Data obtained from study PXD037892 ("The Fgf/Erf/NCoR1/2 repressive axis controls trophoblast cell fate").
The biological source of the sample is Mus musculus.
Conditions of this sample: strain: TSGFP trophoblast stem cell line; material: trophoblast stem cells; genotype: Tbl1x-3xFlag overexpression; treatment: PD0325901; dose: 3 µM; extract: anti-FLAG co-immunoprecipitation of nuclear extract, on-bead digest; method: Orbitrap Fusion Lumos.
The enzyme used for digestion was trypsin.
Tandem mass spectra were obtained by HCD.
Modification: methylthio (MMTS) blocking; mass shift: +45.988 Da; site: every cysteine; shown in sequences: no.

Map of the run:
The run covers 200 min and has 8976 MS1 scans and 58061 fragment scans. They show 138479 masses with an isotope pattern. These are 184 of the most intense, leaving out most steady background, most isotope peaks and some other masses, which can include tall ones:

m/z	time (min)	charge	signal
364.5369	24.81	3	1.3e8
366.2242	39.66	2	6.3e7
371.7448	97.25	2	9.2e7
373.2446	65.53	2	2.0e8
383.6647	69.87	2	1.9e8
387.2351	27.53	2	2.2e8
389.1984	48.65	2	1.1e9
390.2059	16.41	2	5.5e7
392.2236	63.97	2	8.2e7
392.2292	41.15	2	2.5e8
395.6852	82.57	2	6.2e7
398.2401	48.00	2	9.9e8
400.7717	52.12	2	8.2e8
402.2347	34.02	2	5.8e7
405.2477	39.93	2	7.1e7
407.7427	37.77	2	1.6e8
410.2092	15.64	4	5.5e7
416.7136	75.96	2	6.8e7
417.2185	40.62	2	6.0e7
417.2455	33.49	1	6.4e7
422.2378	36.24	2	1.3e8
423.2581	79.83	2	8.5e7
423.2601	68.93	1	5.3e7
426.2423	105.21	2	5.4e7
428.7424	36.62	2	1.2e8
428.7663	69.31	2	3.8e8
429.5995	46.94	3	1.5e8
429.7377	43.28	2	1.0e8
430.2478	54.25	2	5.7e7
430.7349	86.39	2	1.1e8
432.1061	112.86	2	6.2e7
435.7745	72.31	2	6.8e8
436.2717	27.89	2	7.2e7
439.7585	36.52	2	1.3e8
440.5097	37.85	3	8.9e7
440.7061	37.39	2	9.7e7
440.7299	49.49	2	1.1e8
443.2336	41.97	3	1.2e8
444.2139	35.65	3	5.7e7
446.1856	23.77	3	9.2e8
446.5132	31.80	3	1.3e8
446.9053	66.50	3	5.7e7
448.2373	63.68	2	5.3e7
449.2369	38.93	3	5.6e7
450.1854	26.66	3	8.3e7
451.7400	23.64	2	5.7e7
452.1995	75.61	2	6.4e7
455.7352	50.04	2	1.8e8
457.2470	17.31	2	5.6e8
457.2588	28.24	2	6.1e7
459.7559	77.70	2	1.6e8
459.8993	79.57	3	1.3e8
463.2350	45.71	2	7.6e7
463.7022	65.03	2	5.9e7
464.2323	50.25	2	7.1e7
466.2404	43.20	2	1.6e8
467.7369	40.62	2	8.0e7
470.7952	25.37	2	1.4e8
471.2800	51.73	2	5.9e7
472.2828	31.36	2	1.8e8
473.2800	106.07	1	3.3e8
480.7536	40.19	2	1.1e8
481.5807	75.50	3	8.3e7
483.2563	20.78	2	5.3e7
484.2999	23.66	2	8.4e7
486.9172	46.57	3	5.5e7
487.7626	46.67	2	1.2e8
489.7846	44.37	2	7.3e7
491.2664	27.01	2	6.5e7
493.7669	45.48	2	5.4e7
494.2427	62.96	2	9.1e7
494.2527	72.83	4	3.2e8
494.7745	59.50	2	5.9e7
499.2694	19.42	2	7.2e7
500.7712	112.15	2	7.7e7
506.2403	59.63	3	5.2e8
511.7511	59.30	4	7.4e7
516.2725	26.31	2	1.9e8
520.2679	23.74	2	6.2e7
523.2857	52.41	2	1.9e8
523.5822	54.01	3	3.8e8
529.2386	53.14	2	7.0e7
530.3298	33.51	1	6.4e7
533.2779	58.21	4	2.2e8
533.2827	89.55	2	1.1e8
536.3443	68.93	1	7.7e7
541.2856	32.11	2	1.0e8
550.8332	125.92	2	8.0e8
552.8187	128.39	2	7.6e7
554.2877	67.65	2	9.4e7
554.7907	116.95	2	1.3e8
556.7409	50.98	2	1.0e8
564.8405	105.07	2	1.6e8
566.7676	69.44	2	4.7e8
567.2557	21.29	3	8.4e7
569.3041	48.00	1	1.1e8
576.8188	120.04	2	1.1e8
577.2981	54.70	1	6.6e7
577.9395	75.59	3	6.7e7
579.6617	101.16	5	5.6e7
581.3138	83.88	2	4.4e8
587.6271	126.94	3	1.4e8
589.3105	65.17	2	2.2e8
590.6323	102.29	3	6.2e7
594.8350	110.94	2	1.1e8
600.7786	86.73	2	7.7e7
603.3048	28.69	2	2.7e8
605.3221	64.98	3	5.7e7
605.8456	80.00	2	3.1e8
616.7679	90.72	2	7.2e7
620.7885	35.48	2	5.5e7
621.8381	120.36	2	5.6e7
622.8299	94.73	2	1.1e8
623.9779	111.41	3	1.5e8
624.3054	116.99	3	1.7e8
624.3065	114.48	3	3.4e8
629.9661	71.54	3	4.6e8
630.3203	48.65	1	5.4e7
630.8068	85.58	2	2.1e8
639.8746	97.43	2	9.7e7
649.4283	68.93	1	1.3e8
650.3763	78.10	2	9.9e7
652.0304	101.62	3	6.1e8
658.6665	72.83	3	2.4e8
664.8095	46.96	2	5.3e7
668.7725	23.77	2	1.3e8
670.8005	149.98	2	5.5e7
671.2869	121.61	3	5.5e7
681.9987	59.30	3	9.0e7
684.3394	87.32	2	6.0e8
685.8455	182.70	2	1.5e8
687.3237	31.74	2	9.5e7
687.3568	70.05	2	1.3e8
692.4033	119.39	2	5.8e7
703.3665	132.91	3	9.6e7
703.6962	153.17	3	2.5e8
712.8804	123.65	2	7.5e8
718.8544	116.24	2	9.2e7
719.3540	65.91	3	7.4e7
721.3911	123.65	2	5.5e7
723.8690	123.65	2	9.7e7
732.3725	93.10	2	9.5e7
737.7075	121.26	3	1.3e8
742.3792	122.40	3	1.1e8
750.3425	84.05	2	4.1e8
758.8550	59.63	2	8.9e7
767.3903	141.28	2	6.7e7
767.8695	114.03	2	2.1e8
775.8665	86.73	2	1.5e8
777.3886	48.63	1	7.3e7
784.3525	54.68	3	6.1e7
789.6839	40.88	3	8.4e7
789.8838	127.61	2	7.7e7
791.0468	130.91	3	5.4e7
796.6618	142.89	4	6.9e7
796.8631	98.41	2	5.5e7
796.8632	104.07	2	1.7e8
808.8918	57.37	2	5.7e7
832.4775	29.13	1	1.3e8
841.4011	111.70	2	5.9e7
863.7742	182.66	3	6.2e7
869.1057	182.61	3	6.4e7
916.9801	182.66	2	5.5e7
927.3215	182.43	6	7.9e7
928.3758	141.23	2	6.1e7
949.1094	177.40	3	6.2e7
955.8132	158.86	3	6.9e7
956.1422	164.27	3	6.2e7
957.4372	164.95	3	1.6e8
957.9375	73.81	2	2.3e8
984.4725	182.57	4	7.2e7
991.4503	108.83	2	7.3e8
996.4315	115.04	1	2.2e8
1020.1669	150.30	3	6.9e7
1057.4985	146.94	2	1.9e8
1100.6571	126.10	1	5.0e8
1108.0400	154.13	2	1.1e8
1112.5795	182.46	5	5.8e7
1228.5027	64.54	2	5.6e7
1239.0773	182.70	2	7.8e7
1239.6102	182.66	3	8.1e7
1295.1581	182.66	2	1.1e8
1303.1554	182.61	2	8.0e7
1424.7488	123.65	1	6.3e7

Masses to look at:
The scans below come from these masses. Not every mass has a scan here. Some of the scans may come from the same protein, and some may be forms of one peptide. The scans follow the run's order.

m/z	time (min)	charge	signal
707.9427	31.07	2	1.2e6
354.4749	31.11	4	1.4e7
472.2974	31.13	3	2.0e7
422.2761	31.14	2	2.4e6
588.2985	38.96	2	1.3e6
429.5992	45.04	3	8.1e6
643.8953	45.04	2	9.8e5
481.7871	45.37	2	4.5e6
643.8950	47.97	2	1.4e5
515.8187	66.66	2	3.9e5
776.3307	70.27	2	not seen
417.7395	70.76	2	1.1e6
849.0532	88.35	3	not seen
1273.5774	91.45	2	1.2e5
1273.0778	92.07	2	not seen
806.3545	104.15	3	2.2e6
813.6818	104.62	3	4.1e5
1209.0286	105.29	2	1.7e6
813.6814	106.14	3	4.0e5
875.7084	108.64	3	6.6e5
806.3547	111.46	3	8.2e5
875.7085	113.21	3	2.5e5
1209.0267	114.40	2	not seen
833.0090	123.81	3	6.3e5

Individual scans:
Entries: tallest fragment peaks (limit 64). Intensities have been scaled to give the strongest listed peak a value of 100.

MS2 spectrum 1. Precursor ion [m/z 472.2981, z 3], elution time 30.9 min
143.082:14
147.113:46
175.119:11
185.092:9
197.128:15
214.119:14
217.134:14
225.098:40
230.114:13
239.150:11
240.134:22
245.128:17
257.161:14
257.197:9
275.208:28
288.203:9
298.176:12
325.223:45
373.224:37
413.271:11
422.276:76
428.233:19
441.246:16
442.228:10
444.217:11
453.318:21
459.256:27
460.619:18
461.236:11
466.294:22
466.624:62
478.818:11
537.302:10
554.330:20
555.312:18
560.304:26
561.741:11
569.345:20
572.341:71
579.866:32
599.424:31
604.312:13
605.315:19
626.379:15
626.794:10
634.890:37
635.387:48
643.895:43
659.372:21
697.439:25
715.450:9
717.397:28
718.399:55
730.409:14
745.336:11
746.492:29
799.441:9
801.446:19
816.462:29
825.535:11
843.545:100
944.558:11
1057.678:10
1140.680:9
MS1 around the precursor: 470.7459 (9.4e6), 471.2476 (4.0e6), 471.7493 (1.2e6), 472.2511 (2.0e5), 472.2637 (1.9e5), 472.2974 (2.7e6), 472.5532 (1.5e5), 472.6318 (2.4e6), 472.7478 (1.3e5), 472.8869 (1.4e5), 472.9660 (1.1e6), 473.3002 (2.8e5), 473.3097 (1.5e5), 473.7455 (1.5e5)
Proposed peptides: {"KQTTLPFKPVKK": "almost certain, 99%"}
Source protein: DNA topoisomerase 2-alpha (Top2a, Q01320)
What each peak is: 147.113 -> y1; 197.128 -> PV internal; 217.134 -> PF-CO internal; 230.114 -> QT internal; 239.150 -> b2-H2O; 240.134 -> b2-NH3; 245.128 -> PF internal; 257.161 -> b2; 257.197 -> y2-H2O; 275.208 -> y2; 325.223 -> KPV internal; 373.224 -> PFK internal; 422.276 -> y7++; 441.246 -> b4-H2O; 442.228 -> b4-NH3; 453.318 -> y4-H2O; 459.256 -> b4; 466.294 -> p-H2O+++; 466.624 -> p-NH3+++; 478.818 -> y8++; 554.330 -> b5-H2O; 555.312 -> b5-NH3; 569.345 -> PFKPV internal; 572.341 -> b5; 579.866 -> y10++; 599.424 -> y5; 626.379 -> b11-NH3++; 634.890 -> b11++; 635.387 -> y11-NH3++; 643.895 -> y11++; 697.439 -> PFKPVK internal; 746.492 -> y6; 799.441 -> b7-NH3; 816.462 -> b7; 843.545 -> y7; 944.558 -> b8; 1057.678 -> y9; 1140.680 -> b10

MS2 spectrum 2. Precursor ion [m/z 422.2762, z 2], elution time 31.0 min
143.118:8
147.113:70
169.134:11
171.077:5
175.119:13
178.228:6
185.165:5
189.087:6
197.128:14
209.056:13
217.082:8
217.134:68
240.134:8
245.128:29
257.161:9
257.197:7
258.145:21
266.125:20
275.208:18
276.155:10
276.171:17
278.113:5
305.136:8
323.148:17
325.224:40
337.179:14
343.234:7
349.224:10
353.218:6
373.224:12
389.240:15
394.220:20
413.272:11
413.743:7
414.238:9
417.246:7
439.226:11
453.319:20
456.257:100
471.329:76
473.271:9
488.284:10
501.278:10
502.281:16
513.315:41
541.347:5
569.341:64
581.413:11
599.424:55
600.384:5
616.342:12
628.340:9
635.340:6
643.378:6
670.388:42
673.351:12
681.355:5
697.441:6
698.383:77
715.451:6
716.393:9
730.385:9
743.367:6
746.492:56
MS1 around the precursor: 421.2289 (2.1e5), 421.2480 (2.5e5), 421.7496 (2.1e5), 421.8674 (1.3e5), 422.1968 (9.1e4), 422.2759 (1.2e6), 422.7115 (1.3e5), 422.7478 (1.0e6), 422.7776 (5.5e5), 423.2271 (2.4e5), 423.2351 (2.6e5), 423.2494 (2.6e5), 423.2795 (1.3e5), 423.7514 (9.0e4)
Compared with scan 1, this peptide measures about 571.33 Da lighter. The two peak together, so the shorter may have broken off the longer in the ion source. The peaks in common include that scan's y1, y2, y5 and y6. Shifted by that mass, divided by the ion's charge: that scan's b7 to 245.128 (b2 here), b8 to 373.224 (b3 here), b10 to 569.341 (b5 here), b11++ to 349.224 (b6++ here).
Proposed peptides: {"PFKPVKK": "highly likely, 95%"}
Source protein: DNA topoisomerase 2-alpha (Top2a, Q01320)
What each peak is: 147.113 -> y1; 217.134 -> a2; 245.128 -> b2; 257.197 -> y2-H2O; 275.208 -> y2; 276.171 -> b5-H2O++; 325.224 -> KPV internal; 349.224 -> b6++; 373.224 -> b3; 413.272 -> p-H2O++; 453.319 -> y4-H2O; 471.329 -> y4; 541.347 -> a5; 569.341 -> b5; 599.424 -> y5; 697.441 -> b6; 746.492 -> y6

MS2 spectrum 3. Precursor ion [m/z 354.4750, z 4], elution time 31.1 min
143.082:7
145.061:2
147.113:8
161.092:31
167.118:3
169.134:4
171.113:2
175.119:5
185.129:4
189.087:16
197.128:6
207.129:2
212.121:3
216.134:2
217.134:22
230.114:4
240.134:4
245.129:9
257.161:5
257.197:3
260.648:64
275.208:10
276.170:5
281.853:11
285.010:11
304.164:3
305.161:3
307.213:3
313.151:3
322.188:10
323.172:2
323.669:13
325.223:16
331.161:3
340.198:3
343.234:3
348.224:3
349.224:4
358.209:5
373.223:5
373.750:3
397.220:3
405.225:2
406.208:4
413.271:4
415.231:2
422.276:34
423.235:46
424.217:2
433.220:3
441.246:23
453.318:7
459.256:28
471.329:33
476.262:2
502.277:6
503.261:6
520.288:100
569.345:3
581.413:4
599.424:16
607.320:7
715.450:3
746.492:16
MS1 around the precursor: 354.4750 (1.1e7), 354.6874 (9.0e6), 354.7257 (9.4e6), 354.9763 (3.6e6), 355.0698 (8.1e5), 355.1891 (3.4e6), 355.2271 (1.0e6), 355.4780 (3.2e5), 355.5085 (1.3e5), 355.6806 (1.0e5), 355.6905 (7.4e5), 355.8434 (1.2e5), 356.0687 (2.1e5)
The same neutral mass as scan 1, in a different charge state and at about the same time. Shared peaks include scan 1's b2, b4, y1, y2, y5, y6 and y7++.
Proposed peptides: {"KQTTLPFKPVKK": "almost certain, 99%"}
Source protein: DNA topoisomerase 2-alpha (Top2a, Q01320)
What each peak is: 147.113 -> y1; 240.134 -> b2-NH3; 257.161 -> b2; 257.197 -> y2-H2O; 275.208 -> y2; 281.853 -> y7+++; 313.151 -> QTT-H2O internal; 325.223 -> KPV internal; 331.161 -> QTT internal; 340.198 -> b3-H2O; 358.209 -> b3; 373.223 -> PFK internal; 373.750 -> y6++; 422.276 -> y7++; 441.246 -> b4-H2O; 453.318 -> y4-H2O; 459.256 -> b4; 471.329 -> y4; 569.345 -> PFKPV internal; 599.424 -> y5; 746.492 -> y6

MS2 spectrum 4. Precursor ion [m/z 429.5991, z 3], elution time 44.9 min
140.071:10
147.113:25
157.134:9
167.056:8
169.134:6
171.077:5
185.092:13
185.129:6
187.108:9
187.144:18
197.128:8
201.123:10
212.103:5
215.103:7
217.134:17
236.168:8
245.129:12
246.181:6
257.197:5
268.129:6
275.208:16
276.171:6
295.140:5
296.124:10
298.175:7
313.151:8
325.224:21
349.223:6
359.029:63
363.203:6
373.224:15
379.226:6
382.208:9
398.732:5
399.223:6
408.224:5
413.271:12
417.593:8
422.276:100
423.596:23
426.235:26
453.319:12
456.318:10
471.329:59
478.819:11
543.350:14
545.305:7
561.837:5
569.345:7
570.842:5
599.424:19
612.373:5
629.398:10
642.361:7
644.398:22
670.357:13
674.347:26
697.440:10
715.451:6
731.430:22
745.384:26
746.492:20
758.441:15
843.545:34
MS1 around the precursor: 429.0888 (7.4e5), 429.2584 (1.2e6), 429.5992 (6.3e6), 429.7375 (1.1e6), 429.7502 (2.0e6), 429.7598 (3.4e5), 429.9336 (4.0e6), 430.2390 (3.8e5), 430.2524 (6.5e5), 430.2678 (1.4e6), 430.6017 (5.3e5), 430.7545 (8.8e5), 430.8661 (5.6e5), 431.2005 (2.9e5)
Relative to scan 3, the neutral mass is about 128.10 Da lighter. Shared peaks include scan 3's y1, y2, y4, y5, y6 and y7++.
Proposed peptides: {"QTTLPFKPVKK": "almost certain, 99%"}
Source protein: DNA topoisomerase 2-alpha (Top2a, Q01320)
What each peak is: 147.113 -> y1; 169.134 -> PV-CO internal; 197.128 -> PV internal; 212.103 -> b2-H2O; 217.134 -> PF-CO internal; 236.168 -> y4++; 245.129 -> PF internal; 257.197 -> y2-H2O; 275.208 -> y2; 276.171 -> FK internal; 313.151 -> b3-H2O; 325.224 -> KPV internal; 373.224 -> PFK internal; 422.276 -> y7++; 423.596 -> p-H2O+++; 426.235 -> b4-H2O; 453.319 -> y4-H2O; 471.329 -> y4; 478.819 -> y8++; 561.837 -> b10-H2O++; 569.345 -> PFKPV internal; 570.842 -> b10++; 599.424 -> y5; 670.357 -> b6-H2O; 697.440 -> PFKPVK internal; 746.492 -> y6; 843.545 -> y7

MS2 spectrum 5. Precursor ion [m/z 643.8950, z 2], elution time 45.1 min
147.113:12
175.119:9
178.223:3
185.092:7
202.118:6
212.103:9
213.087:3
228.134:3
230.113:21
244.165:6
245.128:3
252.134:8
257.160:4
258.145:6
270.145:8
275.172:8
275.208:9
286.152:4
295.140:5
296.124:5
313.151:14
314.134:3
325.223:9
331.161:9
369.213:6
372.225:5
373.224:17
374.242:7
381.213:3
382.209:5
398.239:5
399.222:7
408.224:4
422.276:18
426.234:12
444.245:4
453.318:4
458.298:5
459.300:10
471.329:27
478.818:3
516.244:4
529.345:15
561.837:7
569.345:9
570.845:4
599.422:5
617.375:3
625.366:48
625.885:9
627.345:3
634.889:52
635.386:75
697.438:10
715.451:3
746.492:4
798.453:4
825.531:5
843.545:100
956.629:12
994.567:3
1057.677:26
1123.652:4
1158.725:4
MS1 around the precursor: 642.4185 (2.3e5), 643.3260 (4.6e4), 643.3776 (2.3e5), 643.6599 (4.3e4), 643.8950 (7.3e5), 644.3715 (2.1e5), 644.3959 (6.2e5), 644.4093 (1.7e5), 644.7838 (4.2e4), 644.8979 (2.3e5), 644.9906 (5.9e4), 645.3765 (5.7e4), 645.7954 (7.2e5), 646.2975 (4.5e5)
The same neutral mass as scan 4, in a different charge state and at about the same time. Recurring here: that scan's y1, y2, y4, y5, y6, y7, y7++ and y8++.
Proposed peptides: {"QTTLPFKPVKK": "almost certain, 99%"}
Source protein: DNA topoisomerase 2-alpha (Top2a, Q01320)
What each peak is: 147.113 -> y1; 202.118 -> a2; 212.103 -> b2-H2O; 213.087 -> b2-NH3; 230.113 -> b2; 245.128 -> PF internal; 275.208 -> y2; 313.151 -> b3-H2O; 314.134 -> b3-NH3; 325.223 -> KPV internal; 331.161 -> b3; 373.224 -> PFK internal; 422.276 -> y7++; 426.234 -> b4-H2O; 444.245 -> b4; 453.318 -> y4-H2O; 471.329 -> y4; 478.818 -> y8++; 529.345 -> y9++; 561.837 -> b10-H2O++; 569.345 -> PFKPV internal; 570.845 -> b10++; 599.422 -> y5; 634.889 -> p-H2O++; 635.386 -> p-NH3++; 697.438 -> PFKPVK internal; 746.492 -> y6; 798.453 -> b7-H2O; 843.545 -> y7; 956.629 -> y8; 994.567 -> b9-H2O; 1057.677 -> y9; 1123.652 -> b10-NH3; 1158.725 -> y10

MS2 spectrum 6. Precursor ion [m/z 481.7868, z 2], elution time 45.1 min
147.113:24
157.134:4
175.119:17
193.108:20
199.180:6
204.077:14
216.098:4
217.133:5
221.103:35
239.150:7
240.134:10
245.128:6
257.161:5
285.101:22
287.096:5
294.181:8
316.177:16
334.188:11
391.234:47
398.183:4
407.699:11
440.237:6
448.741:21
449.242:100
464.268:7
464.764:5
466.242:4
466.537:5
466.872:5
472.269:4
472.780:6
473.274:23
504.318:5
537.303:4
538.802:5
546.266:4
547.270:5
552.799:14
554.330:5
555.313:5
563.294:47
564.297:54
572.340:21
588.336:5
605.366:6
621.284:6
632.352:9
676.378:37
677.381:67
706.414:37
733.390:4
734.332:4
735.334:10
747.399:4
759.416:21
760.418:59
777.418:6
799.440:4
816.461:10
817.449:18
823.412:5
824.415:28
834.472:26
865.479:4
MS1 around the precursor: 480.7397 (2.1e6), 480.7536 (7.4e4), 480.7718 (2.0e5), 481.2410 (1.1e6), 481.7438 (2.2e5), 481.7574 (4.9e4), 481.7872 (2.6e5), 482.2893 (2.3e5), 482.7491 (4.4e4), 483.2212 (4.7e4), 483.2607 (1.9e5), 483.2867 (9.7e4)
Relative to scan 3, the neutral mass is about 452.31 Da lighter. The peaks in common include that scan's b2 and y1. Moved by the same mass: that scan's y6 to 294.181 (y2 here).
Proposed peptides: {"KQTTLPFK": "almost certain, 99%"}
Source protein: DNA topoisomerase 2-alpha (Top2a, Q01320)
What each peak is: 147.113 -> y1; 239.150 -> b2-H2O; 240.134 -> b2-NH3; 257.161 -> b2; 294.181 -> y2; 391.234 -> y3; 472.780 -> p-H2O++; 473.274 -> p-NH3++; 504.318 -> y4; 554.330 -> b5-H2O; 555.313 -> b5-NH3; 572.340 -> b5; 588.336 -> y5-NH3; 605.366 -> y5; 706.414 -> y6; 799.440 -> b7-NH3; 816.461 -> b7; 817.449 -> y7-NH3; 834.472 -> y7

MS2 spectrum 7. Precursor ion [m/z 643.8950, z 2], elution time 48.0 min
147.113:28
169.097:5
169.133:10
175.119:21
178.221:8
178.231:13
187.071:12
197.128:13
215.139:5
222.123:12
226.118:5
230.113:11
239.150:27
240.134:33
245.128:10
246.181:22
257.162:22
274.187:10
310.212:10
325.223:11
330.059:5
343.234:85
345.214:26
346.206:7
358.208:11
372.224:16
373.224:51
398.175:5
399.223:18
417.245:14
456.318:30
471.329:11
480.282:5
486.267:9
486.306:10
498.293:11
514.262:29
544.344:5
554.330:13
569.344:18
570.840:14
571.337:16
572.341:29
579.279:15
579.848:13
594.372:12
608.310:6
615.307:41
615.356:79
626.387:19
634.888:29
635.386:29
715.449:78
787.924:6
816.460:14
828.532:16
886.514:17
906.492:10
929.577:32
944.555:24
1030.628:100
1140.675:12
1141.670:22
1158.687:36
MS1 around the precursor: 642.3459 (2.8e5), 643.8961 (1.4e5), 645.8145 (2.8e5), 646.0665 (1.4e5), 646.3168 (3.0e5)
Compared with scan 3, the neutral mass is about 128.10 Da lighter. Shared peaks include scan 3's b2, b3 and y1. Shifted by that mass: that scan's y4 to 343.234 (y3 here), y5 to 471.329 (y4 here).
Proposed peptides: {"KQTTLPFKPVK": "almost certain, 99%"}
Source protein: DNA topoisomerase 2-alpha (Top2a, Q01320)
What each peak is: 147.113 -> y1; 169.133 -> PV-CO internal; 197.128 -> PV internal; 215.139 -> TL internal; 230.113 -> QT internal; 239.150 -> b2-H2O; 240.134 -> b2-NH3; 245.128 -> PF internal; 246.181 -> y2; 257.162 -> b2; 325.223 -> y3-H2O; 343.234 -> y3; 358.208 -> b3; 373.224 -> PFK internal; 471.329 -> y4; 486.306 -> LPFK internal; 544.344 -> a5; 554.330 -> b5-H2O; 569.344 -> PFKPV internal; 570.840 -> b10++; 571.337 -> y10-NH3++; 572.341 -> b5; 579.848 -> y10++; 634.888 -> p-H2O++; 635.386 -> p-NH3++; 715.449 -> y6; 816.460 -> b7; 828.532 -> y7; 929.577 -> y8; 944.555 -> b8; 1030.628 -> y9; 1140.675 -> b10; 1141.670 -> y10-NH3; 1158.687 -> y10

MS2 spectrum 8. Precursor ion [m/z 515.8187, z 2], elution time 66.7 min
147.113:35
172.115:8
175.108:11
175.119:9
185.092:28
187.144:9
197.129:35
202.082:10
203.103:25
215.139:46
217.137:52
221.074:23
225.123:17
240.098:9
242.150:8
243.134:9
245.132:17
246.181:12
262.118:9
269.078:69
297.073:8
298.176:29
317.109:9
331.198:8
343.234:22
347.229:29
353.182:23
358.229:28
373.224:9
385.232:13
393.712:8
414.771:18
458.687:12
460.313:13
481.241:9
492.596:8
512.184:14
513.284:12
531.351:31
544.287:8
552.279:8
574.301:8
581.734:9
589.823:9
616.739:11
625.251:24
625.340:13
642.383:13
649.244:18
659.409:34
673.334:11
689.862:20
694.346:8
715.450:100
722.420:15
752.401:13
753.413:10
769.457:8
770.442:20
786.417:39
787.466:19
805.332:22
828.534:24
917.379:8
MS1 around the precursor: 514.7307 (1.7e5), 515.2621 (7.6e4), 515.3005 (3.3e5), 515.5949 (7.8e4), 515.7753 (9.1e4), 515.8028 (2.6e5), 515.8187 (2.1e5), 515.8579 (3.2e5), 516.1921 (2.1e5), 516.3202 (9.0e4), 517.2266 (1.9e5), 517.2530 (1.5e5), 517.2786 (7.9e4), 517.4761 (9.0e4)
Against scan 7, this peptide measures about 256.15 Da lighter. Shared peaks include that scan's y1, y2, y3, y6 and y7.
Proposed peptides: {"TTLPFKPVK": "almost certain, 98%"}
Source protein: DNA topoisomerase 2-alpha (Top2a, Q01320)
What each peak is: 147.113 -> y1; 175.108 -> a2; 185.092 -> b2-H2O; 203.103 -> b2; 246.181 -> y2; 298.176 -> b3-H2O; 343.234 -> y3; 358.229 -> y6++; 373.224 -> PFK internal; 414.771 -> y7++; 715.450 -> y6; 828.534 -> y7

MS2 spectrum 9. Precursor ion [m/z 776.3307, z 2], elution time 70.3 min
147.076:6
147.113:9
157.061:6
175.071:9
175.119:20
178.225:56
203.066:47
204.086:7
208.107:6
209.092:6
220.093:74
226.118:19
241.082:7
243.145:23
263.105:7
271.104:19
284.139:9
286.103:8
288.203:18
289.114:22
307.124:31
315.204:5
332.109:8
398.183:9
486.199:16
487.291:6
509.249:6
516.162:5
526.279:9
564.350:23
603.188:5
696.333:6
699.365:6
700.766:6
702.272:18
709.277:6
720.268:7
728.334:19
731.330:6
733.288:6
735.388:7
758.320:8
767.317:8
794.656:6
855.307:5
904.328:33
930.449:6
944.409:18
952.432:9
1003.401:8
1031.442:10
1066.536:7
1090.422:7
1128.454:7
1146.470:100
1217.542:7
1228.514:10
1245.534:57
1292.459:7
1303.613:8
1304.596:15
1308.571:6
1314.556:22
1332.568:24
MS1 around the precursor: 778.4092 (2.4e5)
Proposed peptides: {"KNPWSDSESDVSSN": "almost certain, 99%"}
Source protein: DNA topoisomerase 2-alpha (Top2a, Q01320)
What each peak is: 147.076 -> SS-CO internal; 157.061 -> SS-H2O internal; 175.071 -> SS internal; 203.066 -> y2-NH3; 220.093 -> y2; 226.118 -> b2-NH3; 243.145 -> b2; 284.139 -> PW internal; 289.114 -> y3-H2O; 307.124 -> y3; 332.109 -> DSE internal; 398.183 -> NPW internal; 486.199 -> PWSD internal; 509.249 -> b4-NH3; 526.279 -> b4; 702.272 -> PWSDSE internal; 720.268 -> y7-NH3; 728.334 -> b6; 944.409 -> b8; 1031.442 -> b9; 1128.454 -> b10-H2O; 1146.470 -> b10; 1217.542 -> a11; 1228.514 -> b11-NH3; 1245.534 -> b11; 1314.556 -> b12-H2O; 1332.568 -> b12

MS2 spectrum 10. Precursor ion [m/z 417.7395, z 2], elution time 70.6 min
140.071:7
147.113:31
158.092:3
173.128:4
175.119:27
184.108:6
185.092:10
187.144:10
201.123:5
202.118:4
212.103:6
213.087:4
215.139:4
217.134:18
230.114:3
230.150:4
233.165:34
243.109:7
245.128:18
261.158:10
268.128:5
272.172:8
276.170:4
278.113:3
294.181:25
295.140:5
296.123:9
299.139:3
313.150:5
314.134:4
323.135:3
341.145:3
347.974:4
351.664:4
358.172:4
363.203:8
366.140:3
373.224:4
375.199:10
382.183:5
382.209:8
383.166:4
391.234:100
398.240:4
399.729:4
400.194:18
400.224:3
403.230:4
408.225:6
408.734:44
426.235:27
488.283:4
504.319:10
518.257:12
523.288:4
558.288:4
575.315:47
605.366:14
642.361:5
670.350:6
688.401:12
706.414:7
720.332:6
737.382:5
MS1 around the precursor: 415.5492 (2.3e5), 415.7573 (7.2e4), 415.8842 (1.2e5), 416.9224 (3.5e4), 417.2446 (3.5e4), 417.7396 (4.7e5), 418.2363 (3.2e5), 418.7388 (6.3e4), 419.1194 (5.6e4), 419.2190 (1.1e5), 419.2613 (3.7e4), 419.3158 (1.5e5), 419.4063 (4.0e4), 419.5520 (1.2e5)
Against scan 6, the neutral mass is about 128.09 Da lighter. Shared peaks include that scan's y1, y2, y3, y4, y5 and y6.
Proposed peptides: {"QTTLPFK": "almost certain, 99%"}
Source protein: DNA topoisomerase 2-alpha (Top2a, Q01320)
What each peak is: 147.113 -> y1; 187.144 -> TL-CO internal; 202.118 -> a2; 212.103 -> b2-H2O; 213.087 -> b2-NH3; 215.139 -> TL internal; 217.134 -> PF-CO internal; 230.114 -> b2; 245.128 -> PF internal; 276.170 -> y2-H2O; 294.181 -> y2; 313.150 -> b3-H2O; 314.134 -> b3-NH3; 373.224 -> y3-H2O; 391.234 -> y3; 408.734 -> p-H2O++; 426.235 -> b4-H2O; 504.319 -> y4; 523.288 -> b5-H2O; 605.366 -> y5; 670.350 -> b6-H2O; 688.401 -> y6-H2O; 706.414 -> y6

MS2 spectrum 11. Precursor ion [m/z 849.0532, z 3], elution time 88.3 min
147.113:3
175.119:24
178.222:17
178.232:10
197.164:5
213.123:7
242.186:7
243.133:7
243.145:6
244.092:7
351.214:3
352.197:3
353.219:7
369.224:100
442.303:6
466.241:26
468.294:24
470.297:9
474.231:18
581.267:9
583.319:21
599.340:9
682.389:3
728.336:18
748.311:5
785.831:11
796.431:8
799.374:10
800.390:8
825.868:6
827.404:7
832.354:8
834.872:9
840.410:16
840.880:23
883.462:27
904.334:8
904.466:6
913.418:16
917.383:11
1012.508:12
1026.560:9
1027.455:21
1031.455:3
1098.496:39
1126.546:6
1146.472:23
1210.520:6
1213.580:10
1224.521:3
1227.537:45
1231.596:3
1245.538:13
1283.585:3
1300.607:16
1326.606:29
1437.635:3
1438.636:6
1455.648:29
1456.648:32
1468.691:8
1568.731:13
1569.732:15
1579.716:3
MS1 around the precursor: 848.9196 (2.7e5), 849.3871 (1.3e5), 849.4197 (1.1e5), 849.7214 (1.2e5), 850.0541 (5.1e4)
Relative to scan 9, the neutral mass is about 993.49 Da heavier. Shared peaks include that scan's b2, b6, b10 and b11. Shifted by that mass: scan 9's y2 to 1213.580 (y11 here), y3 to 1300.607 (y12 here).
Proposed peptides: {"KNPWSDSESDVSSNESNVDVPPR": "almost certain, 99%"}
Source protein: DNA topoisomerase 2-alpha (Top2a, Q01320)
What each peak is: 175.119 -> y1; 243.145 -> b2; 244.092 -> NE internal; 351.214 -> y3-H2O; 352.197 -> y3-NH3; 369.224 -> y3; 468.294 -> y4; 583.319 -> y5; 682.389 -> y6; 728.336 -> b6; 796.431 -> y7; 883.462 -> y8; 1012.508 -> y9; 1126.546 -> y10; 1146.472 -> b10; 1213.580 -> y11; 1227.537 -> b11-H2O; 1245.538 -> b11; 1283.585 -> y12-NH3; 1300.607 -> y12

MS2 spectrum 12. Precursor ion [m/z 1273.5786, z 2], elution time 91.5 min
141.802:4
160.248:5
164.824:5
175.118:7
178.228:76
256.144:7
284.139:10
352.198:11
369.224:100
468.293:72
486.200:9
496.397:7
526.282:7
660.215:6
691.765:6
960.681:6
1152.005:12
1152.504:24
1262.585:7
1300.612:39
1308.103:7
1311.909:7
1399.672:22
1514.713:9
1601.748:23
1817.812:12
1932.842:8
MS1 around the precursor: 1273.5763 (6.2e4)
Proposed peptides: {"KNPWSDSESDVSSNESNVDVPPR selected as M+1": "almost certain, 99%"}
Source protein: DNA topoisomerase 2-alpha (Top2a, Q01320)
What each peak is: 175.118 -> y1; 256.144 -> PW-CO internal; 284.139 -> PW internal; 352.198 -> y3-NH3; 369.224 -> y3; 468.293 -> y4; 486.200 -> PWSD internal; 526.282 -> b4; 1152.005 -> y21++; 1152.504 -> y21++ isotope; 1300.612 -> y12; 1399.672 -> y13; 1514.713 -> y14; 1601.748 -> y15; 1817.812 -> y17; 1932.842 -> y18

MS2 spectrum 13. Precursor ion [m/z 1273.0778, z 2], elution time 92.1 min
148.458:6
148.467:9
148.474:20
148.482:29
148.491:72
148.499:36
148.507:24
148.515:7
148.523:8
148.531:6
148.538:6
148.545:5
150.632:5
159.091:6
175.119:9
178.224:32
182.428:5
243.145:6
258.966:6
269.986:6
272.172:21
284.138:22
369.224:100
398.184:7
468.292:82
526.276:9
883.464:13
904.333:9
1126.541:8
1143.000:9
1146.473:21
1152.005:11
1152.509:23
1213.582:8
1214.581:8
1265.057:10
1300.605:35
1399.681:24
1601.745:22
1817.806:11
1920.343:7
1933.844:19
Same neutral mass as scan 11, in a different charge state, but 4 min later. Shared peaks include scan 11's b10, y1, y3, y4, y8, y10, y11 and y12.
Proposed peptides: {"KNPWSDSESDVSSNESNVDVPPR": "almost certain, 99%"}
Source protein: DNA topoisomerase 2-alpha (Top2a, Q01320)
What each peak is: 159.091 -> immonium W; 175.119 -> y1; 243.145 -> b2; 272.172 -> y2; 284.138 -> PW internal; 369.224 -> y3; 398.184 -> NPW internal; 468.292 -> y4; 526.276 -> b4; 883.464 -> y8; 1126.541 -> y10; 1143.000 -> y21-H2O++; 1146.473 -> b10; 1152.005 -> y21++; 1152.509 -> y21++ isotope; 1213.582 -> y11; 1214.581 -> y11 isotope; 1300.605 -> y12; 1399.681 -> y13; 1601.745 -> y15; 1817.806 -> y17

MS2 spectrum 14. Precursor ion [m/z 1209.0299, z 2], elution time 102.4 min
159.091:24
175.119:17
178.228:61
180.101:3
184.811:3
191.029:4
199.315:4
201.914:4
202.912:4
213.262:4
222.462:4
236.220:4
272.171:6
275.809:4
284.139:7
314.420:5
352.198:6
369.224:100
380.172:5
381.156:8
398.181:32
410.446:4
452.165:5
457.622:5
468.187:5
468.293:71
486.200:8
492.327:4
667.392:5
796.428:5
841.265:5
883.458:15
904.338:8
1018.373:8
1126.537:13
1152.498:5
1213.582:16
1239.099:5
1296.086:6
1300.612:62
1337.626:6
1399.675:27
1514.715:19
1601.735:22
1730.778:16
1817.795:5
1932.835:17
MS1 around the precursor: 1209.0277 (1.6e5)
Against scan 11, the neutral mass is about 128.09 Da lighter. The peaks in common include that scan's y1, y3, y4, y7, y8, y10, y11 and y12. Moved by the same mass: scan 11's b10 to 1018.373 (b9 here).
Proposed peptides: {"NPWSDSESDVSSNESNVDVPPR": "almost certain, 99%"}
Source protein: DNA topoisomerase 2-alpha (Top2a, Q01320)
What each peak is: 159.091 -> immonium W; 175.119 -> y1; 272.171 -> y2; 284.139 -> PW internal; 352.198 -> y3-NH3; 369.224 -> y3; 380.172 -> b3-H2O; 381.156 -> b3-NH3; 398.181 -> b3; 468.187 -> b4-NH3; 468.293 -> y4; 486.200 -> PWSD internal; 796.428 -> y7; 883.458 -> y8; 1018.373 -> b9; 1126.537 -> y10; 1213.582 -> y11; 1300.612 -> y12; 1399.675 -> y13; 1514.715 -> y14; 1601.735 -> y15; 1730.778 -> y16; 1817.795 -> y17; 1932.835 -> y18

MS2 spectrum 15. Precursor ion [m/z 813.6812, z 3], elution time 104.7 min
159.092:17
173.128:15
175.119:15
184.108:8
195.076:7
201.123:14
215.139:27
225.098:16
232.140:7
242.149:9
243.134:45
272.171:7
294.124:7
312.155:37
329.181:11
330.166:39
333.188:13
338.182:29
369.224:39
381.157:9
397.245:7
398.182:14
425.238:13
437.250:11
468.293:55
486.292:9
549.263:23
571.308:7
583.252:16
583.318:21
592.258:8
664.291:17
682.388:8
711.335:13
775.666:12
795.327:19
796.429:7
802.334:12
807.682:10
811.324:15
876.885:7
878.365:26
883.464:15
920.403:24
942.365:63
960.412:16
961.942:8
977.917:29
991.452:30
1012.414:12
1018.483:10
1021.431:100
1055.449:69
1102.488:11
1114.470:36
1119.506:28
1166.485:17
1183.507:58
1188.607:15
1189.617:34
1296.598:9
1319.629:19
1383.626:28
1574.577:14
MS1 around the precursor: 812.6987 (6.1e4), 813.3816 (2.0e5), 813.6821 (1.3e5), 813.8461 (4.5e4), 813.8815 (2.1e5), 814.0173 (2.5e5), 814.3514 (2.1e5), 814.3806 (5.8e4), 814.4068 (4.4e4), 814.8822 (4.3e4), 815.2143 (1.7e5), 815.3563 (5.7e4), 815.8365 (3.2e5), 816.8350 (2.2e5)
Relative to scan 14, this peptide measures about 21.98 Da heavier. Shared peaks include that scan's b3, y1, y2, y3, y4, y7 and y8.
Proposed peptides: {"NPWSDSESDVSSNESNVDVPPR with a sodium ion in place of a proton (+21.982 Da); the site is not settled": "highly likely, 90%"}
Source protein: DNA topoisomerase 2-alpha (Top2a, Q01320)
What each peak is: 159.092 -> immonium W; 175.119 -> y1; 184.108 -> a2; 195.076 -> b2-NH3; 272.171 -> y2; 312.155 -> DVP internal; 333.188 -> y6-NH3++; 369.224 -> y3; 381.157 -> b3-NH3; 398.182 -> b3; 468.293 -> y4; 583.318 -> y5; 682.388 -> y6; 775.666 -> y21+++; 796.429 -> y7; 807.682 -> p-H2O+++; 876.885 -> y16++; 883.464 -> y8; 920.403 -> y17++; 977.917 -> y18++; 1021.431 -> y19++; 1114.470 -> y20++

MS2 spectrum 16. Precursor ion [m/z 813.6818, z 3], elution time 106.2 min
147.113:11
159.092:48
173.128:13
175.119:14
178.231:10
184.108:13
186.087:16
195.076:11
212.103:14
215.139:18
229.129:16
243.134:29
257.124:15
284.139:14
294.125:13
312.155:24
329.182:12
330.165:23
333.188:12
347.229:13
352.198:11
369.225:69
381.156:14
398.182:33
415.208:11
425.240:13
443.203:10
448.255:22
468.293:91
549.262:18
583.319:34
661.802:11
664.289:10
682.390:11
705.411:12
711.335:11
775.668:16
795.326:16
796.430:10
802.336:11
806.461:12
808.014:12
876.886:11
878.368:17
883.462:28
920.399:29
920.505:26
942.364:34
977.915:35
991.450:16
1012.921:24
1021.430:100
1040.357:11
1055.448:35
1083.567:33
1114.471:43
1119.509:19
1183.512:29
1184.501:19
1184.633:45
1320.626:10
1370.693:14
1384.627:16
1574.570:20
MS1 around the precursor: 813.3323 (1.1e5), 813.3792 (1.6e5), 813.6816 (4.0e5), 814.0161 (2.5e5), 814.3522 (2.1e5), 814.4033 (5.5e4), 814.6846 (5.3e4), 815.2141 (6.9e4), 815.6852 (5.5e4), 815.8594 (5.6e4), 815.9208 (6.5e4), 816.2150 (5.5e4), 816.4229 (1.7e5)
The same precursor as scan 15, but 2 min later. Shared peaks include scan 15's y7, y8, y16++, y17++, y18++, y19++, y20++ and y21+++.
Proposed peptides: {"NPWSDSESDVSSNESNVDVPPR and a sodium ion in place of a proton (+21.982 Da), position not fixed by the fragments": "highly likely, 90%"}
Source protein: DNA topoisomerase 2-alpha (Top2a, Q01320)
What each peak is: 159.092 -> immonium W; 175.119 -> y1; 184.108 -> a2; 195.076 -> b2-NH3; 212.103 -> b2; 284.139 -> PW internal; 312.155 -> DVP internal; 333.188 -> y6-NH3++; 352.198 -> y3-NH3; 369.225 -> y3; 381.156 -> b3-NH3; 398.182 -> b3; 468.293 -> y4; 583.319 -> y5; 682.390 -> y6; 775.668 -> y21+++; 796.430 -> y7; 808.014 -> p-NH3+++; 876.886 -> y16++; 883.462 -> y8; 920.399 -> y17++; 977.915 -> y18++; 1012.921 -> y19-NH3++; 1021.430 -> y19++; 1040.357 -> b9; 1114.471 -> y20++

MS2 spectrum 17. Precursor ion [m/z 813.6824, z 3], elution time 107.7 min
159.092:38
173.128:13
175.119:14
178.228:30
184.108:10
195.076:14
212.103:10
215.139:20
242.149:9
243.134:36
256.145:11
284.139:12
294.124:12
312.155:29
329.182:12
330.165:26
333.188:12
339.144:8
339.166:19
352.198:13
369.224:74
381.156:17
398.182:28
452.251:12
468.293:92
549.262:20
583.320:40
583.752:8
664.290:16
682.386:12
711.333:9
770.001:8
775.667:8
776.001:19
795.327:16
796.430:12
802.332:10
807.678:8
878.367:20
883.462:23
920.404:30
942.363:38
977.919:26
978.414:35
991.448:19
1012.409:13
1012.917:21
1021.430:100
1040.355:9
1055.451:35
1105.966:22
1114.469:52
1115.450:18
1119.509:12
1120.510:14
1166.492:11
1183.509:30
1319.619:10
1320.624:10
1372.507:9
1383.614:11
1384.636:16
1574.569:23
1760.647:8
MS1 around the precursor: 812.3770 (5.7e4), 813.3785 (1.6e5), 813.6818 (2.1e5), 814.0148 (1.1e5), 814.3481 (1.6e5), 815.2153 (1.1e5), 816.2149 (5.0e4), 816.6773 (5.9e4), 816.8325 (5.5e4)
The same precursor as scan 16. A modification may sit on another residue here, which would move the fragments between the two sites. The peaks in common include that scan's y6, y7, y8, y17++, y18++, y19++, y20++ and y21+++.
Proposed peptides: {"NPWSDSESDVSSNESNVDVPPR with a sodium ion in place of a proton (+21.982 Da); the site is not settled": "highly likely, 90%"}
Source protein: DNA topoisomerase 2-alpha (Top2a, Q01320)
What each peak is: 159.092 -> immonium W; 175.119 -> y1; 184.108 -> a2; 195.076 -> b2-NH3; 212.103 -> b2; 256.145 -> PW-CO internal; 284.139 -> PW internal; 312.155 -> DVP internal; 333.188 -> y6-NH3++; 352.198 -> y3-NH3; 369.224 -> y3; 381.156 -> b3-NH3; 398.182 -> b3; 468.293 -> y4; 583.320 -> y5; 682.386 -> y6; 775.667 -> y21+++; 776.001 -> y21+++ isotope; 796.430 -> y7; 807.678 -> p-H2O+++; 883.462 -> y8; 920.404 -> y17++; 977.919 -> y18++; 978.414 -> y18++ isotope; 1012.917 -> y19-NH3++; 1021.430 -> y19++; 1040.355 -> b9; 1105.966 -> y20-NH3++; 1114.469 -> y20++

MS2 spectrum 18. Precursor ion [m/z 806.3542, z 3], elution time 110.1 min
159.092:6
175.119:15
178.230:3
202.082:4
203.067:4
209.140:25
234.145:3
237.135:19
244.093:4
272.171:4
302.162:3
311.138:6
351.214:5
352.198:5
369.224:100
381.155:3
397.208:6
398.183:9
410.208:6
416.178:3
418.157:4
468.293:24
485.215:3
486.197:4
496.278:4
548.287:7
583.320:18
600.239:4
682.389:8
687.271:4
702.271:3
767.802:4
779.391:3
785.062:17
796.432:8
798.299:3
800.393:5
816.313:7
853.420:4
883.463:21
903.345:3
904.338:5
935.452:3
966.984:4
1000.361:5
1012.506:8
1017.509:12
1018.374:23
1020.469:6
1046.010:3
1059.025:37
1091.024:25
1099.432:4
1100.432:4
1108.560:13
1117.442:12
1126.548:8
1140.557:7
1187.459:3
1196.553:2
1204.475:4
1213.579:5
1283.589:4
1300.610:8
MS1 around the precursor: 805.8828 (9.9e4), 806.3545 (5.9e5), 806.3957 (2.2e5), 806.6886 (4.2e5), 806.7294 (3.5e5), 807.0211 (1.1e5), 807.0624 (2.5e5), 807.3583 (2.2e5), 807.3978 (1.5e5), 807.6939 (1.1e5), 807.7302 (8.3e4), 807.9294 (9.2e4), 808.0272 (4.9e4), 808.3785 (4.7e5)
The same neutral mass as scan 14, in a different charge state, but 8 min later. Shared peaks include scan 14's y2, y3, y4, y7, y8, y10, y11 and y12.
Proposed peptides: {"NPWSDSESDVSSNESNVDVPPR": "almost certain, 99%"}
Source protein: DNA topoisomerase 2-alpha (Top2a, Q01320)
What each peak is: 159.092 -> immonium W; 175.119 -> y1; 202.082 -> SN internal; 203.067 -> SD internal; 244.093 -> NE internal; 272.171 -> y2; 351.214 -> y3-H2O; 352.198 -> y3-NH3; 369.224 -> y3; 381.155 -> b3-NH3; 398.183 -> b3; 416.178 -> SNVD internal; 418.157 -> SSNE internal; 468.293 -> y4; 485.215 -> b4; 486.197 -> PWSD internal; 583.320 -> y5; 600.239 -> b5; 682.389 -> y6; 687.271 -> b6; 702.271 -> PWSDSE internal; 796.432 -> y7; 798.299 -> b7-H2O; 816.313 -> b7; 883.463 -> y8; 903.345 -> b8; 1000.361 -> b9-H2O; 1012.506 -> y9; 1018.374 -> b9; 1099.432 -> b10-H2O; 1100.432 -> b10-H2O isotope; 1117.442 -> b10; 1126.548 -> y10; 1187.459 -> b11-NH3; 1196.553 -> y11-NH3; 1204.475 -> b11; 1213.579 -> y11; 1283.589 -> y12-NH3; 1300.610 -> y12

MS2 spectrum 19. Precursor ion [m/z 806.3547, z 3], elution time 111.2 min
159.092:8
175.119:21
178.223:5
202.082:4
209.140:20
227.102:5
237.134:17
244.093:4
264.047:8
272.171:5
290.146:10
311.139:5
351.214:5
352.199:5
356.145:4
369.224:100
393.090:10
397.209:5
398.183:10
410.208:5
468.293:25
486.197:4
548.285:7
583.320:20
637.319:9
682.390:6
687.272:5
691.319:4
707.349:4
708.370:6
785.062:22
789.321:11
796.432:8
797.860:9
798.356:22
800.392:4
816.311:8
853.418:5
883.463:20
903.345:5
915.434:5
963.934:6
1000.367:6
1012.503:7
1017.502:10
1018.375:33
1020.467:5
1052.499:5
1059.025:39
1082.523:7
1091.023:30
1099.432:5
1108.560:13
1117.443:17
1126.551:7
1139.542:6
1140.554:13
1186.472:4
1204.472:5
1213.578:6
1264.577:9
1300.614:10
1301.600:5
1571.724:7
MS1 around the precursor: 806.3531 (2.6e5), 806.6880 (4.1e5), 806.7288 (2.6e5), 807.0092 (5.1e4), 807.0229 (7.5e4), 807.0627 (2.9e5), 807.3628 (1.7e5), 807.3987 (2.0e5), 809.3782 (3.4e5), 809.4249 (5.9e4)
The same precursor as scan 18. The peaks in common include that scan's y5, y6, y7, y8, y9, y10, y11 and y12.
Proposed peptides: {"NPWSDSESDVSSNESNVDVPPR": "almost certain, 98%"}
Source protein: DNA topoisomerase 2-alpha (Top2a, Q01320)
What each peak is: 159.092 -> immonium W; 175.119 -> y1; 202.082 -> SN internal; 244.093 -> NE internal; 272.171 -> y2; 351.214 -> y3-H2O; 352.199 -> y3-NH3; 369.224 -> y3; 398.183 -> b3; 468.293 -> y4; 486.197 -> PWSD internal; 583.320 -> y5; 682.390 -> y6; 687.272 -> b6; 796.432 -> y7; 816.311 -> b7; 883.463 -> y8; 903.345 -> b8; 1000.367 -> b9-H2O; 1012.503 -> y9; 1018.375 -> b9; 1099.432 -> b10-H2O; 1117.443 -> b10; 1126.551 -> y10; 1186.472 -> b11-H2O; 1204.472 -> b11; 1213.578 -> y11; 1300.614 -> y12

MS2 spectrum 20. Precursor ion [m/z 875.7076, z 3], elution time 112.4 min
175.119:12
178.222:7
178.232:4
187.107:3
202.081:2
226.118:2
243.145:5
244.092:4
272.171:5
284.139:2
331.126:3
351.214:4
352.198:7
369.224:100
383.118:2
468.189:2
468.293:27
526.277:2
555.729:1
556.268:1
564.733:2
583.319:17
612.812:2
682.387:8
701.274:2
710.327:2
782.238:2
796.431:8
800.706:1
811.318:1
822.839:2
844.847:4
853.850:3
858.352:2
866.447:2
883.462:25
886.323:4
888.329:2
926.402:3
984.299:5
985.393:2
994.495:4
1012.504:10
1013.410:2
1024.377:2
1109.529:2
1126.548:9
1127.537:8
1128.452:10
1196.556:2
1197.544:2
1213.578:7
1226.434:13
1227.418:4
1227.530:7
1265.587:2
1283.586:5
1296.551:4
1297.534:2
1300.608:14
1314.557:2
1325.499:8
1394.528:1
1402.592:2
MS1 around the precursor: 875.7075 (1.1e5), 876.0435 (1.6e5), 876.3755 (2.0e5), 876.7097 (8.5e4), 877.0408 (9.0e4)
Relative to scan 13, the neutral mass is about 79.96 Da heavier. Recurring here: scan 13's y1, y2, y3, y4, y8, y10, y11 and y12. Moved by the same mass: scan 13's b10 to 1226.434.
Proposed peptides: {"KNPWS(+79.97)DSESDVSSNESNVDVPPR": "more likely than not, 70%", "KNPWSDS(+79.97)ESDVSSNESNVDVPPR": "less likely, 25%"}
Source protein: DNA topoisomerase 2-alpha (Top2a, Q01320)
What each peak is for the leading candidate: 175.119 -> y1; 187.107 -> VS internal; 202.081 -> SN internal; 226.118 -> b2-NH3; 243.145 -> b2; 244.092 -> NE internal; 272.171 -> y2; 284.139 -> PW internal; 331.126 -> SNE internal; 351.214 -> y3-H2O; 352.198 -> y3-NH3; 369.224 -> y3; 468.293 -> y4; 526.277 -> b4; 564.733 -> b10-H3PO4++; 583.319 -> y5; 682.387 -> y6; 710.327 -> b6-H3PO4; 782.238 -> PWS(+79.97)DSE internal; 796.431 -> y7; 822.839 -> b15-H3PO4++; 883.462 -> y8; 926.402 -> b8-H3PO4; 994.495 -> y9-H2O; 1012.504 -> y9; 1024.377 -> b8; 1109.529 -> y10-NH3; 1126.548 -> y10; 1128.452 -> b10-H3PO4; 1196.556 -> y11-NH3; 1213.578 -> y11; 1226.434 -> b10; 1227.530 -> b11-H3PO4; 1283.586 -> y12-NH3; 1300.608 -> y12; 1314.557 -> b12-H3PO4; 1325.499 -> b11; 1394.528 -> b12-H2O

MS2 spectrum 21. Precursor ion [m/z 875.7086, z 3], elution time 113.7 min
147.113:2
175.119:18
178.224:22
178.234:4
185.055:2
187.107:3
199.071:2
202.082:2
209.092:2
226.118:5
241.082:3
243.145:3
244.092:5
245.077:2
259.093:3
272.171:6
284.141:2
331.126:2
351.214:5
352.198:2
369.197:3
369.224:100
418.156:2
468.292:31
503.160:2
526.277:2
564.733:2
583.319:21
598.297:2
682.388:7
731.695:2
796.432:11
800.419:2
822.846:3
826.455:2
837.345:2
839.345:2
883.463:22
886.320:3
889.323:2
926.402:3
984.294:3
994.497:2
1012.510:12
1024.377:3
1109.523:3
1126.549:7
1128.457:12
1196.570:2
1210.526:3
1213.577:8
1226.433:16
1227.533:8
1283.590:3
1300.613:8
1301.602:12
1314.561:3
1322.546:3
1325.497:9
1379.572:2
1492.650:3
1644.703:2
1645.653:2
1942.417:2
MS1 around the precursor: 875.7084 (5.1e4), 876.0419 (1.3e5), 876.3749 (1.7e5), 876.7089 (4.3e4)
Against scan 13, this peptide measures about 79.96 Da heavier. Shared peaks include scan 13's y1, y2, y3, y4, y8, y10, y11 and y12. Shifted by that mass: that scan's b10 to 1226.433.
Proposed peptides: {"KNPWS(+79.97)DSESDVSSNESNVDVPPR": "more likely than not, 65%", "KNPWSDS(+79.97)ESDVSSNESNVDVPPR": "less likely, 30%"}
Source protein: DNA topoisomerase 2-alpha (Top2a, Q01320)
What each peak is for the leading candidate: 175.119 -> y1; 187.107 -> VS internal; 202.082 -> SN internal; 226.118 -> b2-NH3; 243.145 -> b2; 244.092 -> NE internal; 272.171 -> y2; 284.141 -> PW internal; 331.126 -> SNE internal; 351.214 -> y3-H2O; 352.198 -> y3-NH3; 369.224 -> y3; 418.156 -> SSNE internal; 468.292 -> y4; 526.277 -> b4; 564.733 -> b10-H3PO4++; 583.319 -> y5; 682.388 -> y6; 796.432 -> y7; 822.846 -> b15-H3PO4++; 883.463 -> y8; 926.402 -> b8-H3PO4; 994.497 -> y9-H2O; 1012.510 -> y9; 1024.377 -> b8; 1109.523 -> y10-NH3; 1126.549 -> y10; 1128.457 -> b10-H3PO4; 1213.577 -> y11; 1226.433 -> b10; 1227.533 -> b11-H3PO4; 1283.590 -> y12-NH3; 1300.613 -> y12; 1314.561 -> b12-H3PO4; 1325.497 -> b11

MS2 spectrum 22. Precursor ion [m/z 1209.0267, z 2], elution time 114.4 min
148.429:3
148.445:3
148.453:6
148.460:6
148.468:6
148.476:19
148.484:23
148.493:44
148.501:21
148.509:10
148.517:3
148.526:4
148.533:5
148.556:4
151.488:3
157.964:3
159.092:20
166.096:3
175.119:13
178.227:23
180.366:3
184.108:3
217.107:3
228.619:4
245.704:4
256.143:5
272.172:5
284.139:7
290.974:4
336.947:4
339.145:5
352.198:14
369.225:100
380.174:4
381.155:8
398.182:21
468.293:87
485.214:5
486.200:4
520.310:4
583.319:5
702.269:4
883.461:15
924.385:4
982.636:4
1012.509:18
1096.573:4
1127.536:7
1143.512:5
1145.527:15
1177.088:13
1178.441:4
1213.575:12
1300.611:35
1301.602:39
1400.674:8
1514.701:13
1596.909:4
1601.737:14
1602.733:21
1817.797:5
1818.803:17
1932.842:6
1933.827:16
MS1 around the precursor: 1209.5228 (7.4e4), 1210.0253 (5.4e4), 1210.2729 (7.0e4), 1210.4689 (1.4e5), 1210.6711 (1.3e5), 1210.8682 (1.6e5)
Same neutral mass as scan 18, at another charge, but 4 min later. Recurring here: scan 18's y2, y3, y4, y5, y8, y9, y11 and y12.
Proposed peptides: {"NPWSDSESDVSSNESNVDVPPR": "almost certain, 99%"}
Source protein: DNA topoisomerase 2-alpha (Top2a, Q01320)
What each peak is: 159.092 -> immonium W; 175.119 -> y1; 184.108 -> a2; 256.143 -> PW-CO internal; 272.172 -> y2; 284.139 -> PW internal; 352.198 -> y3-NH3; 369.225 -> y3; 380.174 -> b3-H2O; 381.155 -> b3-NH3; 398.182 -> b3; 468.293 -> y4; 485.214 -> b4; 486.200 -> PWSD internal; 583.319 -> y5; 702.269 -> PWSDSE internal; 883.461 -> y8; 1012.509 -> y9; 1213.575 -> y11; 1300.611 -> y12; 1514.701 -> y14; 1601.737 -> y15; 1602.733 -> y15 isotope; 1817.797 -> y17; 1932.842 -> y18

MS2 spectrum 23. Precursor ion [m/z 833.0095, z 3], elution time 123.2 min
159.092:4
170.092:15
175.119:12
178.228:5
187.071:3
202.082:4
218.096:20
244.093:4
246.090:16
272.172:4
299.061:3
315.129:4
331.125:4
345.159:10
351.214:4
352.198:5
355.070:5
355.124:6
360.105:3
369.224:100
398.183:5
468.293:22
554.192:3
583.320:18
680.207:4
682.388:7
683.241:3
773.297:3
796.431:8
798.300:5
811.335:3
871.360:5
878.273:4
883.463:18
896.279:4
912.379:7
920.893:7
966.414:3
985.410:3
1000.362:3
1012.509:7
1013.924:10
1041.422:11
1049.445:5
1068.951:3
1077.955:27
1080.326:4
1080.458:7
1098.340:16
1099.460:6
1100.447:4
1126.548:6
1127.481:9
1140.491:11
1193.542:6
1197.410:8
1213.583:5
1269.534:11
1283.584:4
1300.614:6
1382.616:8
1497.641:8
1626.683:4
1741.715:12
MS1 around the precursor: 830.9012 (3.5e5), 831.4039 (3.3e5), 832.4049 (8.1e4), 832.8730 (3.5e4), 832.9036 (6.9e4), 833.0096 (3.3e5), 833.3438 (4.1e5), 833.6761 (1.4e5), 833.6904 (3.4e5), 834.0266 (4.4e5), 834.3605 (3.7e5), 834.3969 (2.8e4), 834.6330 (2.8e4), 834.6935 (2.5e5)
Relative to scan 14, the neutral mass is about 79.96 Da heavier. The peaks in common include scan 14's y2, y3, y4, y7, y8, y10, y11 and y12. Moved by the same mass: that scan's b9 to 1098.340.
Proposed peptides: {"NPWS(+79.97)DSESDVSSNESNVDVPPR": "highly likely, 85%", "NPWSDS(+79.97)ESDVSSNESNVDVPPR": "less likely, 10%"}
Source protein: DNA topoisomerase 2-alpha (Top2a, Q01320)
What each peak is for the leading candidate: 159.092 -> immonium W; 175.119 -> y1; 202.082 -> SN internal; 244.093 -> NE internal; 272.172 -> y2; 331.125 -> SNE internal; 351.214 -> y3-H2O; 352.198 -> y3-NH3; 369.224 -> y3; 398.183 -> b3; 468.293 -> y4; 583.320 -> y5; 680.207 -> b5; 682.388 -> y6; 796.431 -> y7; 798.300 -> b7-H3PO4; 878.273 -> b7-H2O; 883.463 -> y8; 896.279 -> b7; 1000.362 -> b9-H3PO4; 1012.509 -> y9; 1041.422 -> y19-H2O++; 1080.326 -> b9-H2O; 1098.340 -> b9; 1126.548 -> y10; 1197.410 -> b10; 1213.583 -> y11; 1283.584 -> y12-NH3; 1300.614 -> y12

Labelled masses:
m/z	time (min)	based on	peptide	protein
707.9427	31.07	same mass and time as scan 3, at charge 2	KQTTLPFKPVKK	Top2a
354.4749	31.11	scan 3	KQTTLPFKPVKK	Top2a
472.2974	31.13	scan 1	KQTTLPFKPVKK	Top2a
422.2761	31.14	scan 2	PFKPVKK	Top2a
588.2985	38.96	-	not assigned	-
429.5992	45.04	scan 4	QTTLPFKPVKK	Top2a
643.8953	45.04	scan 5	QTTLPFKPVKK	Top2a
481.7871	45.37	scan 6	KQTTLPFK	Top2a
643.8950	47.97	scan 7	KQTTLPFKPVK	Top2a
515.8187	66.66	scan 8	TTLPFKPVK	Top2a
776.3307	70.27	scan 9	KNPWSDSESDVSSN	Top2a
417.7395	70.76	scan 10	QTTLPFK	Top2a
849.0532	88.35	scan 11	KNPWSDSESDVSSNESNVDVPPR	Top2a
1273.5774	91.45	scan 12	KNPWSDSESDVSSNESNVDVPPR selected as M+1	Top2a
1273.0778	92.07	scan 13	KNPWSDSESDVSSNESNVDVPPR	Top2a
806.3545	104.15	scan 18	NPWSDSESDVSSNESNVDVPPR	Top2a
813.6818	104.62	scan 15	NPWSDSESDVSSNESNVDVPPR and a sodium ion in place of a proton (+21.982 Da), position not fixed by the fragments	Top2a
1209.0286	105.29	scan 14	NPWSDSESDVSSNESNVDVPPR	Top2a
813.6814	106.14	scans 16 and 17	NPWSDSESDVSSNESNVDVPPR with a sodium ion in place of a proton (+21.982 Da) (unlocalised)	Top2a
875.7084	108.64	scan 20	KNPWS(+79.97)DSESDVSSNESNVDVPPR (site uncertain)	Top2a
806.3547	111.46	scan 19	NPWSDSESDVSSNESNVDVPPR	Top2a
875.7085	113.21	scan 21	KNPWS(+79.97)DSESDVSSNESNVDVPPR (site uncertain)	Top2a
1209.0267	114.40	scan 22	NPWSDSESDVSSNESNVDVPPR	Top2a
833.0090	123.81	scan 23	NPWS(+79.97)DSESDVSSNESNVDVPPR (site uncertain)	Top2a

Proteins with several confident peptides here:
- Scans 1, 2, 3, 4, 5, 6, 7, 8, 9, 10, 11, 12, 13, 14, 15, 16, 17, 18, 19, 20, 21, 22 and 23: 10 peptides of DNA topoisomerase 2-alpha (Top2a, Q01320). These scans cover residues 1272-1283 and 1287-1309 of its 1528 residues.